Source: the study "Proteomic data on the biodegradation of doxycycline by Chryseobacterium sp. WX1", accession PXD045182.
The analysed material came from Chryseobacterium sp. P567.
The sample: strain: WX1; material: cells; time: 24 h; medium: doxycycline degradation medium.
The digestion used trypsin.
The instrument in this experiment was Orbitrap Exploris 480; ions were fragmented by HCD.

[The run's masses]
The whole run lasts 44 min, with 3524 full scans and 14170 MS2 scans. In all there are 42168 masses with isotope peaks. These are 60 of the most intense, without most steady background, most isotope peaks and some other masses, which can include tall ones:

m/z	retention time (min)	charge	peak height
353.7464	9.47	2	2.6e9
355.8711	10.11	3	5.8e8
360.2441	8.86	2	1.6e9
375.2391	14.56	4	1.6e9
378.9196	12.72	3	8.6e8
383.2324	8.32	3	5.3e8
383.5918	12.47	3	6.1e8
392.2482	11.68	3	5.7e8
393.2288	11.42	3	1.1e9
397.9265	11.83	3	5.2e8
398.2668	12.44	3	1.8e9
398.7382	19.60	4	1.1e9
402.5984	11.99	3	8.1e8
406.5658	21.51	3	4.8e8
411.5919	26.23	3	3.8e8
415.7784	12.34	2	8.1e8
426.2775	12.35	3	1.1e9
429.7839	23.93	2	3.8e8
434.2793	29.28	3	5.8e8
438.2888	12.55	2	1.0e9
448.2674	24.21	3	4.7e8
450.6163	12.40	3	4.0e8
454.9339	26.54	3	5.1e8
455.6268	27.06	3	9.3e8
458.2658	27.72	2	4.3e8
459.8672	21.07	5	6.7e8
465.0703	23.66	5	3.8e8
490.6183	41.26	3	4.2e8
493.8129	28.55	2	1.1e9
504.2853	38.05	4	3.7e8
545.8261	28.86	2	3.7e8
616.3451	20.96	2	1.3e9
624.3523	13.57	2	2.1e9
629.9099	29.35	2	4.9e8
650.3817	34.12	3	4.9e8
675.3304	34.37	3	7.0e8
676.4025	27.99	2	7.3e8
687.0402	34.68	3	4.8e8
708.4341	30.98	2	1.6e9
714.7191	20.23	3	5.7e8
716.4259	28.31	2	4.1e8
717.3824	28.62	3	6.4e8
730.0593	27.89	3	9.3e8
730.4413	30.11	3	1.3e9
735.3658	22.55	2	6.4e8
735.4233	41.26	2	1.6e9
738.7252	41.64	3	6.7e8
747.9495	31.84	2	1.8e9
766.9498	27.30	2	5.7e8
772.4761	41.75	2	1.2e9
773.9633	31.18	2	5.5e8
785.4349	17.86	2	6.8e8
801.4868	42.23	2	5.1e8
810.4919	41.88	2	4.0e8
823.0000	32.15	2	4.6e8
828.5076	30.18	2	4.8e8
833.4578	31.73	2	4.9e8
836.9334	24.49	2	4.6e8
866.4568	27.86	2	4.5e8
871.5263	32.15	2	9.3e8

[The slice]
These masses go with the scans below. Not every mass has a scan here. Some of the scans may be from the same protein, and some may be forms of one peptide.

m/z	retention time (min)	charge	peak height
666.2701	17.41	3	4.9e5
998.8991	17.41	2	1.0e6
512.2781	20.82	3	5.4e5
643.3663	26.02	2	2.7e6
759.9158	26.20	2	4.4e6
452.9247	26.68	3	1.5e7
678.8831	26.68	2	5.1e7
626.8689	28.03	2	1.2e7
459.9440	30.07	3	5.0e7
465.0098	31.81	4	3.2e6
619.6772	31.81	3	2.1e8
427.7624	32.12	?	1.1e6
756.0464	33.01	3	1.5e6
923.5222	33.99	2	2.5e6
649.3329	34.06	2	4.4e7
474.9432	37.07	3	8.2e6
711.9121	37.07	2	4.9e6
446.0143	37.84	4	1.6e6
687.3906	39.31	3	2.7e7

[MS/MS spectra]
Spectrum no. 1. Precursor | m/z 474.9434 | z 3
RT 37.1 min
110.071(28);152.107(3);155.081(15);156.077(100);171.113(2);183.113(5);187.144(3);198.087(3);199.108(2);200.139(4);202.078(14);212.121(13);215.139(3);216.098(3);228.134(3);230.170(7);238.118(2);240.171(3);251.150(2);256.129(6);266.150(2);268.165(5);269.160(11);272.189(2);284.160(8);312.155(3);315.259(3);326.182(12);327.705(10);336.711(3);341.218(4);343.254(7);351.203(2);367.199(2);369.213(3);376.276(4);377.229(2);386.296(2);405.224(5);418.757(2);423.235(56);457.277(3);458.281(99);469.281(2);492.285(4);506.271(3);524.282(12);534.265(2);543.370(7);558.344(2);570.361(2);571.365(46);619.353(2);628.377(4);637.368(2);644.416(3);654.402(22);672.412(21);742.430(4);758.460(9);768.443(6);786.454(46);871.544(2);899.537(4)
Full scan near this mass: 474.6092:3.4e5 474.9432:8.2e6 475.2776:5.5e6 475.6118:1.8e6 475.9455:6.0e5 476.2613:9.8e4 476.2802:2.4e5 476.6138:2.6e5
Rank 1: [+229.1629]-LDITNLTPGIH 0.99
Protein: Superoxide dismutase family protein (EU348_19070, A0A411DS59, Chryseobacterium indologenes)
Peak identities:
156.077,y1
269.160,y2
326.182,y3
423.235,y4
212.121,y4++
524.282,y5
637.368,y6
343.254,b1
458.281,b2
571.365,b3
672.412,b4
786.454,b5
899.537,b6
251.150,y2-H2O
405.224,y4-H2O
506.271,y5-H2O
619.353,y6-H2O
367.199,y7-H2O++
654.402,b4-H2O
768.443,b5-H2O
315.259,a1
543.370,a3
644.416,a4
758.460,a5
871.544,a6
155.081,internal PG
171.113,internal GI
187.144,internal IT-CO
198.087,internal TN-H2O
199.108,internal TP
200.139,internal NL-CO
215.139,internal IT
216.098,internal TN
228.134,internal NL
238.118,internal TPG-H2O
256.129,internal TPG
268.165,internal PGI
369.213,internal LTPG
110.071,imm. H
230.170,cleaved tag

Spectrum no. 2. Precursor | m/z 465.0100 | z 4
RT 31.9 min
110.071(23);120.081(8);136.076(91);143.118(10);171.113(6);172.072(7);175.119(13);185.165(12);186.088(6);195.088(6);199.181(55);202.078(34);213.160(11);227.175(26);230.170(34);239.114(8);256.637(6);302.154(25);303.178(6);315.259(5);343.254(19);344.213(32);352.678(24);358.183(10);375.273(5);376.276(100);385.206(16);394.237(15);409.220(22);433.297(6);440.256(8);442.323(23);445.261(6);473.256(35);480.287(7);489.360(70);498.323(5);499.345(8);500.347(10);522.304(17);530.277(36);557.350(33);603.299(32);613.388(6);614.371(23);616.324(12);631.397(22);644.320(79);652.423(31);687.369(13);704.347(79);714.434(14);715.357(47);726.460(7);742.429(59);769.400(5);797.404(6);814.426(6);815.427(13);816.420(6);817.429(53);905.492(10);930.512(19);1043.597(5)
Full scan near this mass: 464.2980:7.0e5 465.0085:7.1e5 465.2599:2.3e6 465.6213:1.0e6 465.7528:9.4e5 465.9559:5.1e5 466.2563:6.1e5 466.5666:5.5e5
Rank 1: [+229.1629]-NEGNAVLLITHYQR 0.99
Protein: Fe-S cluster assembly ATPase SufC (sufC, A0A411DRM2, Chryseobacterium indologenes)
Peak identities:
175.119,y1
303.178,y2
603.299,y4
302.154,y4++
704.347,y5
352.678,y5++
817.429,y6
409.220,y6++
930.512,y7
1043.597,y8
522.304,y8++
344.213,b1
473.256,b2
530.277,b3
644.320,b4
715.357,b5
814.426,b6
797.404,b6-NH3
445.261,a2
616.324,a4
143.118,internal AV-CO
171.113,internal AV
172.072,internal GN
185.165,internal VL-CO
186.088,internal NA
199.181,internal LL-CO
213.160,internal VL
227.175,internal LL
239.114,internal TH
110.071,imm. H
136.076,imm. Y
230.170,cleaved tag

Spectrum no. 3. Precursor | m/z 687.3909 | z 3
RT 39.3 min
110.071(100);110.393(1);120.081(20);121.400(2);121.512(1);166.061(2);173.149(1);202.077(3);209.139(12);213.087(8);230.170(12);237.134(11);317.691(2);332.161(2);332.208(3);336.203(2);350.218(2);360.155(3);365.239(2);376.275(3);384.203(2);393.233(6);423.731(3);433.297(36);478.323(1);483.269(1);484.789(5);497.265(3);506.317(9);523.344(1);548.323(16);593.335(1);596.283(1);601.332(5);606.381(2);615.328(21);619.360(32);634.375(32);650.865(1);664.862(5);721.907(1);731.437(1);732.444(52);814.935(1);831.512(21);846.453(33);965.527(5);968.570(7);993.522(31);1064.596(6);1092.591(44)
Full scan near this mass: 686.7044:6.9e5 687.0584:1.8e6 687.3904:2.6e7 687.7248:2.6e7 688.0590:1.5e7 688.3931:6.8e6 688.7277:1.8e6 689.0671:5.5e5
Rank 1: [+229.1629]-YIQPDFVHVLADGK[+229.1629] 0.99
Protein: Fe-S cluster assembly ATPase SufC (sufC, A0A411DRM2, Chryseobacterium indologenes)
Peak identities:
376.275,y1
433.297,y2
548.323,y3
619.360,y4
732.444,y5
831.512,y6
968.570,y7
484.789,y7++
393.233,b1
506.317,b2
634.375,b3
846.453,b5
993.522,b6
1092.591,b7
615.328,b8++
664.862,b9++
365.239,a1
478.323,a2
606.381,a3
965.527,a6
1064.596,a7
209.139,internal VH-CO
213.087,internal PD
237.134,internal VH
336.203,internal VHV
350.218,internal HVL
360.155,internal PDF
384.203,internal FVH
483.269,internal FVHV
596.283,internal PDFVH
110.071,imm. H
120.081,imm. F
230.170,cleaved tag

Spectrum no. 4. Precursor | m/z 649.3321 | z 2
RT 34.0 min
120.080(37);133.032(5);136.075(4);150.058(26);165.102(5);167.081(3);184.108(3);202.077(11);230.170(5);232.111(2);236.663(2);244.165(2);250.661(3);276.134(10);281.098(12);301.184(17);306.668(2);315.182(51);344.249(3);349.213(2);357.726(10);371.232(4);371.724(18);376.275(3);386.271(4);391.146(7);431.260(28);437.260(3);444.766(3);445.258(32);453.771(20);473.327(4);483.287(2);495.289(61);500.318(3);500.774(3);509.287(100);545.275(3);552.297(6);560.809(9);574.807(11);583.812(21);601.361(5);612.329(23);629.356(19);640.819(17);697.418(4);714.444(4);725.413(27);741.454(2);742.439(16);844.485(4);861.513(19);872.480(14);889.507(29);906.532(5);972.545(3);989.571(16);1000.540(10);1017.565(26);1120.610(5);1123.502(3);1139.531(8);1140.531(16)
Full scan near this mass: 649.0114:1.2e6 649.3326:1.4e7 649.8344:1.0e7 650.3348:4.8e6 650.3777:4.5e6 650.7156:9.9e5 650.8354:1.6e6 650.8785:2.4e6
Rank 1: [+229.1629]-RNEIFQMM 0.99
Protein: Fe-S cluster assembly ATPase SufC (sufC, A0A411DRM2, Chryseobacterium indologenes)
Peak identities:
150.058,y1
281.098,y2
386.271,b1
500.318,b2
629.356,b3
742.439,b4
371.724,b4++
889.507,b5
445.258,b5++
1017.565,b6
509.287,b6++
574.807,b7++
391.146,y3-H2O
483.287,b2-NH3
612.329,b3-NH3
725.413,b4-NH3
872.480,b5-NH3
1000.540,b6-NH3
500.774,b6-NH3++
601.361,a3
714.444,a4
861.513,a5
989.571,a6
640.819,p-NH3++
276.134,internal FQ
120.080,imm. F
230.170,cleaved tag

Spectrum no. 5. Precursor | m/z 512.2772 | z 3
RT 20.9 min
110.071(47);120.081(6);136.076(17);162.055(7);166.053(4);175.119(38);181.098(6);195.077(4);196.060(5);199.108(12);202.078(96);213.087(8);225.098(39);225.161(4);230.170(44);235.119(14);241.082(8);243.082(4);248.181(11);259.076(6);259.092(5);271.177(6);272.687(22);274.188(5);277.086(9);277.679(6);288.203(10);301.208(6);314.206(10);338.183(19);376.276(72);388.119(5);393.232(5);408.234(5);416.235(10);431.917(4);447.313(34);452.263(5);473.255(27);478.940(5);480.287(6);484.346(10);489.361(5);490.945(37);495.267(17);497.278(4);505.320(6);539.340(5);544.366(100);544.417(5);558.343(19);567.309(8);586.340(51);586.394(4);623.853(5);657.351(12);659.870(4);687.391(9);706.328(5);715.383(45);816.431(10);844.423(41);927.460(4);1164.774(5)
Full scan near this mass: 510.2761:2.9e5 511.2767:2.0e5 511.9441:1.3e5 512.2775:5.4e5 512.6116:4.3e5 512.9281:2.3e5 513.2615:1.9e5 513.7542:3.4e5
Rank 1: [+229.1629]-AN[+0.9840]GLEEM[+15.9949]PAK[+229.1629] 0.99
Protein: Fe-S cluster assembly ATPase SufC (sufC, A0A411DRM2, Chryseobacterium indologenes)
Peak identities:
376.276,y1
447.313,y2
544.366,y3
272.687,y3++
301.208,b1
416.235,b2
473.255,b3
586.340,b4
715.383,b5
844.423,b6
927.460,b7-CH4SO
558.343,a4
687.391,a5
816.431,a6
490.945,p-CH4SO+++
230.170,cleaved tag

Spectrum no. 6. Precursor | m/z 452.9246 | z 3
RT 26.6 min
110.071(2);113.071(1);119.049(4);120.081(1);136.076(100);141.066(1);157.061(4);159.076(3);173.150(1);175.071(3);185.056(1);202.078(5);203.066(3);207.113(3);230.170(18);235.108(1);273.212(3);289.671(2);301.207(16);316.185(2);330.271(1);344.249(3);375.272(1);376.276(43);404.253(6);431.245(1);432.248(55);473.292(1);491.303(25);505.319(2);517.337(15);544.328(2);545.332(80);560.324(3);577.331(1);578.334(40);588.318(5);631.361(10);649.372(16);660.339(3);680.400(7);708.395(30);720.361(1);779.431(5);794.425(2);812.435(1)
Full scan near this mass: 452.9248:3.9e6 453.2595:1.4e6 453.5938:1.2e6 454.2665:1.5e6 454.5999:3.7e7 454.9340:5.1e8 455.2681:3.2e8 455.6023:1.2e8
Rank 1: [+229.1629]-AMLYASDK[+229.1629] 0.99
Protein: Uncharacterized protein (AOB46_02230, A0A0N1KTK1, Chryseobacterium indologenes)
Peak identities:
376.276,y1
491.303,y2
578.334,y3
289.671,y3++
649.372,y4
812.435,y5
301.207,b1
432.248,b2
545.332,b3
708.395,b4
779.431,b5
473.292,y2-H2O
560.324,y3-H2O
631.361,y4-H2O
316.185,y4-H2O++
794.425,y5-H2O
273.212,a1
404.253,a2
517.337,a3
680.400,a4
141.066,internal AS-H2O
159.076,internal AS
175.071,internal SD-CO
185.056,internal SD-H2O
203.066,internal SD
207.113,internal YA-CO
235.108,internal YA
136.076,imm. Y
230.170,cleaved tag

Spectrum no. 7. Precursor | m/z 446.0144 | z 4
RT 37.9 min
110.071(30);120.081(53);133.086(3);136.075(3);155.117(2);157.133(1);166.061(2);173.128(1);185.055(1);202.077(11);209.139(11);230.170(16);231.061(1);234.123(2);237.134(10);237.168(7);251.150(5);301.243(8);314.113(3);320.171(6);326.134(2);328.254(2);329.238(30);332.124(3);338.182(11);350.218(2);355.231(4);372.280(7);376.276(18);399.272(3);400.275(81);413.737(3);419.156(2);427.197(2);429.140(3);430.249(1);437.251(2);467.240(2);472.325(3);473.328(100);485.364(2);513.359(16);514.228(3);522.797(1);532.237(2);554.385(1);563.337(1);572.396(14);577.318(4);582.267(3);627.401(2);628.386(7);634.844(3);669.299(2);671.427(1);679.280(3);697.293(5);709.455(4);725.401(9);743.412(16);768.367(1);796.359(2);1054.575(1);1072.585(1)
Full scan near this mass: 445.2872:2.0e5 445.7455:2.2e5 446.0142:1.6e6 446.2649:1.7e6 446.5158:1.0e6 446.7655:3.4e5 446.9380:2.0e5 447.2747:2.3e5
Rank 1: [+229.1629]-VALDDFS[-18.0106]IHVPK[+229.1629] 0.80; [+229.1629]-VALDD[-18.0106]FSIHVPK[+229.1629] 0.10
Protein: ABC transporter ATP-binding protein (AOB46_17810, A0A0N0ZSV8, Chryseobacterium indologenes)
Peak identities for the leading candidate:
376.276,y1
473.328,y2
237.168,y2++
572.396,y3
709.455,y4
355.231,y4++
634.844,y9++
329.238,b1
400.275,b2
513.359,b3
628.386,b4
743.412,b5
1072.585,b8
554.385,y3-H2O
725.401,b5-H2O
1054.575,b8-H2O
301.243,a1
372.280,a2
485.364,a3
209.139,internal HV-CO
231.061,internal DD
237.134,internal HV
251.150,internal IH
314.113,internal DFS[-18.0106]-H2O
320.171,internal S[-18.0106]IH
332.124,internal DFS[-18.0106]
350.218,internal IHV
467.240,internal FS[-18.0106]IH
110.071,imm. H
120.081,imm. F
230.170,cleaved tag

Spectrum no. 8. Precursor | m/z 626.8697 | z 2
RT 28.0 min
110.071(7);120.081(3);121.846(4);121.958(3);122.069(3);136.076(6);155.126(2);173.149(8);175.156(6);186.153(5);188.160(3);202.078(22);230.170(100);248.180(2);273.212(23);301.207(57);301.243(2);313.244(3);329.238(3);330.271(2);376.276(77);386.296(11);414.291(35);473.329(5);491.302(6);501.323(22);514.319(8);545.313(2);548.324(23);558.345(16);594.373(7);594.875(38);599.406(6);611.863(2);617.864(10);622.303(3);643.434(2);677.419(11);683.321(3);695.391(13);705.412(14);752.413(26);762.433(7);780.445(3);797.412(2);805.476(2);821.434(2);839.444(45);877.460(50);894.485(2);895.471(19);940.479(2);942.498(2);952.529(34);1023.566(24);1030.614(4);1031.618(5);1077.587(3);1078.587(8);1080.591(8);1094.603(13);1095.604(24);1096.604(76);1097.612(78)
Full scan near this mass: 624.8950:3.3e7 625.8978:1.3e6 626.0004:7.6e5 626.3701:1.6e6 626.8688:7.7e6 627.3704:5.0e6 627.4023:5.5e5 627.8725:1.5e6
Rank 1: [+229.1629]-ALSGFGDK[+229.1629] 0.99
Protein: Anion permease (EG352_09910, A0AAD0YW82, Chryseobacterium indologenes)
Peak identities:
376.276,y1
491.302,y2
548.324,y3
695.391,y4
752.413,y5
839.444,y6
952.529,y7
301.207,b1
414.291,b2
501.323,b3
558.345,b4
705.412,b5
762.433,b6
877.460,b7
821.434,y6-H2O
273.212,a1
386.296,a2
473.329,a3
677.419,a5
617.864,p-H2O++
120.081,imm. F
230.170,cleaved tag

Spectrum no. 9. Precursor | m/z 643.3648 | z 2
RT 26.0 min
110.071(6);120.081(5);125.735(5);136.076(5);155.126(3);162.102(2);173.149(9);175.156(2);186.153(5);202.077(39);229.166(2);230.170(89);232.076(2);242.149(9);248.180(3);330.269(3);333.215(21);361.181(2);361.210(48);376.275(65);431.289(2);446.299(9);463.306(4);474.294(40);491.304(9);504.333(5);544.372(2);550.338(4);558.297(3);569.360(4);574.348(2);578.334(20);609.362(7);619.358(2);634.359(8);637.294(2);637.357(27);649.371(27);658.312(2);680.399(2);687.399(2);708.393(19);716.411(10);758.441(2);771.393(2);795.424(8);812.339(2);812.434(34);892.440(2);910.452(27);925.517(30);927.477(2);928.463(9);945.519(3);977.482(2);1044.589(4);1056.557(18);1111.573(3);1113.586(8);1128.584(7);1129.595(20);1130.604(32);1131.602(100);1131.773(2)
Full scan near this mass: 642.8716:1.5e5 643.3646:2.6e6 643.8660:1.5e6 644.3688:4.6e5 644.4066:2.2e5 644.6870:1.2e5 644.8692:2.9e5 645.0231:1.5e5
Compared with scan 6, this peptide measures about 71.04 Da lighter. The peaks in common include scan 6's y1, y2, y3, y4 and y5. Moved by the same mass: scan 6's b2 to 361.210 (b1 here), b3 to 474.294 (b2 here), b4 to 637.357 (b3 here), b5 to 708.393 (b4 here).
Rank 1: [+229.1629]-MLYASDK[+229.1629] 0.99
Protein: Uncharacterized protein (AOB46_02230, A0A0N1KTK1, Chryseobacterium indologenes)
Peak identities:
376.275,y1
491.304,y2
578.334,y3
649.371,y4
812.434,y5
925.517,y6
361.210,b1
474.294,b2
637.357,b3
708.393,b4
795.424,b5
910.452,b6
892.440,b6-H2O
333.215,a1
446.299,a2
609.362,a3
680.399,a4
634.359,p-H2O++
136.076,imm. Y
230.170,cleaved tag

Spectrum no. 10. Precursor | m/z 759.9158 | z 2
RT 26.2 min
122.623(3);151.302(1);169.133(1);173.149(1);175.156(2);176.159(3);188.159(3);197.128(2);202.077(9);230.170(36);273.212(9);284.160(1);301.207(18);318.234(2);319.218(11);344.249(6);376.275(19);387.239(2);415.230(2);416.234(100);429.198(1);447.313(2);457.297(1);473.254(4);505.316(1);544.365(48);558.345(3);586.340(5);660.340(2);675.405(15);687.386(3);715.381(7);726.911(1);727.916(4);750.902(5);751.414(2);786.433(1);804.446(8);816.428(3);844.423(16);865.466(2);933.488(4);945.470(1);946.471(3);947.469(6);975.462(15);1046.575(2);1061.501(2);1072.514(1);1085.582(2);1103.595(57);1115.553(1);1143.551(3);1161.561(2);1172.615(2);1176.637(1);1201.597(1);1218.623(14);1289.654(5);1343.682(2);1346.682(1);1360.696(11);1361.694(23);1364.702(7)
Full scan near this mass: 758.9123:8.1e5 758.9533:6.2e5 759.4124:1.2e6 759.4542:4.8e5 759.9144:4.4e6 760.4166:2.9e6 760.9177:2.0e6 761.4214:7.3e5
Compared with scan 5, the neutral mass is about 15.99 Da lighter. The peaks in common include that scan's b2, b3, b4, b5, b6, y1, y2 and y3.
Rank 1: [+229.1629]-AN[+0.9840]GLEEMPAK[+229.1629] 0.99
Protein: Fe-S cluster assembly ATPase SufC (sufC, A0A411DRM2, Chryseobacterium indologenes)
Peak identities:
376.275,y1
447.313,y2
544.365,y3
675.405,y4
804.446,y5
933.488,y6
1046.575,y7
1103.595,y8
1218.623,y9
301.207,b1
416.234,b2
473.254,b3
586.340,b4
715.381,b5
844.423,b6
975.462,b7
1072.514,b8
1143.551,b9
786.433,y5-H2O
1085.582,y8-H2O
1201.597,y9-NH3
273.212,a1
558.345,a4
687.386,a5
816.428,a6
947.469,a7
1115.553,a9
750.902,p-H2O++
429.198,internal GLEE
230.170,cleaved tag

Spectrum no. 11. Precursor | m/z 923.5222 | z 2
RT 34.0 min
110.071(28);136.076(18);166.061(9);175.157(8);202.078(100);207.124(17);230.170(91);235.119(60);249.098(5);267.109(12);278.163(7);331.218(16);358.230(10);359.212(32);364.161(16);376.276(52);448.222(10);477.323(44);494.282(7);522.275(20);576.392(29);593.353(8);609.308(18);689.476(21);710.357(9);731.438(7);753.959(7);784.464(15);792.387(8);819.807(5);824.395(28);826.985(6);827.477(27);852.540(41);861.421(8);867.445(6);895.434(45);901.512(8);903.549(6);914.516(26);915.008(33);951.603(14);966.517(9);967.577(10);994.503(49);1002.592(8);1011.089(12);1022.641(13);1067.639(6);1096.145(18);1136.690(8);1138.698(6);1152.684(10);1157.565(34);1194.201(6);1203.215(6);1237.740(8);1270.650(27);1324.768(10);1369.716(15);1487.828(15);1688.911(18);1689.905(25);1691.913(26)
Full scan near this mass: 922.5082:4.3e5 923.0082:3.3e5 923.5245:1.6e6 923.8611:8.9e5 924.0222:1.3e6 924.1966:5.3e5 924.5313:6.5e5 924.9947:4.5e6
Rank 1: [+229.1629]-EYSTNAVYLVTK[+229.1629] 0.99
Protein: beta-lactamase (blaIND, A0A411DN16, Chryseobacterium indologenes)
Peak identities:
376.276,y1
477.323,y2
576.392,y3
689.476,y4
852.540,y5
951.603,y6
1022.641,y7
1136.690,y8
1237.740,y9
1324.768,y10
1487.828,y11
359.212,b1
522.275,b2
609.308,b3
710.357,b4
824.395,b5
895.434,b6
994.503,b7
1157.565,b8
1270.650,b9
1369.716,b10
331.218,a1
494.282,a2
867.445,a6
914.516,p-H2O++
915.008,p-NH3++
448.222,internal NAVY
136.076,imm. Y
230.170,cleaved tag

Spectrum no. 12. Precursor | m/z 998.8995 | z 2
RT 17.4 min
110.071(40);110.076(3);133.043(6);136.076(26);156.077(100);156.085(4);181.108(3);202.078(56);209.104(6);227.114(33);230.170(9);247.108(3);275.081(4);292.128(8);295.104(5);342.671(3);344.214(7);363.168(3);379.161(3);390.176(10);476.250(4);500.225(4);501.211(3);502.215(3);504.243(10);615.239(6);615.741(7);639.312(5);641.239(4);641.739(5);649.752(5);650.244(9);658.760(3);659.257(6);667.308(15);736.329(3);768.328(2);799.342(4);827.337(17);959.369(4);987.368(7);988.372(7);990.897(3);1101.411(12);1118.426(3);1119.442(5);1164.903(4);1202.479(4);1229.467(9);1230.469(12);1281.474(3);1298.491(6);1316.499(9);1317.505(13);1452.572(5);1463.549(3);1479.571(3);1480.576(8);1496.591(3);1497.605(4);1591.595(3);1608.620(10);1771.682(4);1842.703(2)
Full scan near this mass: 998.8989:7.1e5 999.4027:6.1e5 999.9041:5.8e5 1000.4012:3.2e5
Rank 1: [+229.1629]-NC[+57.0215]YC[+57.0215]C[+57.0215]NQSYQYAH 0.99
Protein: Oxidoreductase (AOB46_16735, A0A0N0ZT67, Chryseobacterium indologenes)
Peak identities:
156.077,y1
227.114,y2
390.176,y3
768.328,y6
344.214,b1
504.243,b2
667.308,b3
827.337,b4
987.368,b5
1101.411,b6
1229.467,b7
1316.499,b8
1479.571,b9
209.104,y2-H2O
500.225,y4-H2O
501.211,y4-NH3
1298.491,b8-H2O
476.250,a2
639.312,a3
799.342,a4
959.369,a5
275.081,internal C[+57.0215]N
292.128,internal YQ
363.168,internal QYA
379.161,internal QSY
110.071,imm. H
133.043,imm. C(cam)
136.076,imm. Y
230.170,cleaved tag
988.372,b5 iso1
1230.469,b7 iso1
1317.505,b8 iso1

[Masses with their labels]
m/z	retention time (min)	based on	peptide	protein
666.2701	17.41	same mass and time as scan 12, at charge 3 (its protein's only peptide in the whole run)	[+229.1629]-NC[+57.0215]YC[+57.0215]C[+57.0215]NQSYQYAH	Oxidoreductase (A0A0N0ZT67) (rests on one peptide)
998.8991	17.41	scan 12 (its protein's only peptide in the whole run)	[+229.1629]-NC[+57.0215]YC[+57.0215]C[+57.0215]NQSYQYAH	Oxidoreductase (A0A0N0ZT67) (rests on one peptide)
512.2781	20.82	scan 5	[+229.1629]-AN[+0.9840]GLEEM[+15.9949]PAK[+229.1629]	sufC
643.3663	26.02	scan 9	[+229.1629]-MLYASDK[+229.1629]	Uncharacterized protein (A0A0N1KTK1)
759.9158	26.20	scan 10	[+229.1629]-AN[+0.9840]GLEEMPAK[+229.1629]	sufC
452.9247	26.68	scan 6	[+229.1629]-AMLYASDK[+229.1629]	Uncharacterized protein (A0A0N1KTK1)
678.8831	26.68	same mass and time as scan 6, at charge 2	[+229.1629]-AMLYASDK[+229.1629]	Uncharacterized protein (A0A0N1KTK1)
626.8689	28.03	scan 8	[+229.1629]-ALSGFGDK[+229.1629]	Anion permease (A0AAD0YW82)
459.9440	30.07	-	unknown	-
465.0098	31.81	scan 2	[+229.1629]-NEGNAVLLITHYQR	sufC
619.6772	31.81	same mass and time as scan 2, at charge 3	[+229.1629]-NEGNAVLLITHYQR	sufC
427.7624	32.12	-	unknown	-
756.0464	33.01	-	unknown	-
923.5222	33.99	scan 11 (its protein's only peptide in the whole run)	[+229.1629]-EYSTNAVYLVTK[+229.1629]	blaIND (rests on one peptide)
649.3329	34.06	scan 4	[+229.1629]-RNEIFQMM	sufC
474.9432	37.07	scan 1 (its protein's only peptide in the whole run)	[+229.1629]-LDITNLTPGIH	Superoxide dismutase family protein (A0A411DS59) (rests on one peptide)
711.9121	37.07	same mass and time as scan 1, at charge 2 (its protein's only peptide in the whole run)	[+229.1629]-LDITNLTPGIH	Superoxide dismutase family protein (A0A411DS59) (rests on one peptide)
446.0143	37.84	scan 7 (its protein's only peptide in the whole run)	[+229.1629]-VALDDFS[-18.0106]IHVPK[+229.1629] (site uncertain)	ABC transporter ATP-binding protein (A0A0N0ZSV8) (rests on one peptide)
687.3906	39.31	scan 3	[+229.1629]-YIQPDFVHVLADGK[+229.1629]	sufC

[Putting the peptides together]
- Scans 2, 3, 4, 5 and 10: 4 peptides of Fe-S cluster assembly ATPase SufC (sufC, A0A411DRM2, Chryseobacterium indologenes). These scans cover residues 110-119, 154-161, 194-207 and 211-224 of its 247 residues.
- Scans 6 and 9: 2 peptides of Uncharacterized protein (AOB46_02230, A0A0N1KTK1, Chryseobacterium indologenes). These scans cover residues 49-56 of its 162 residues.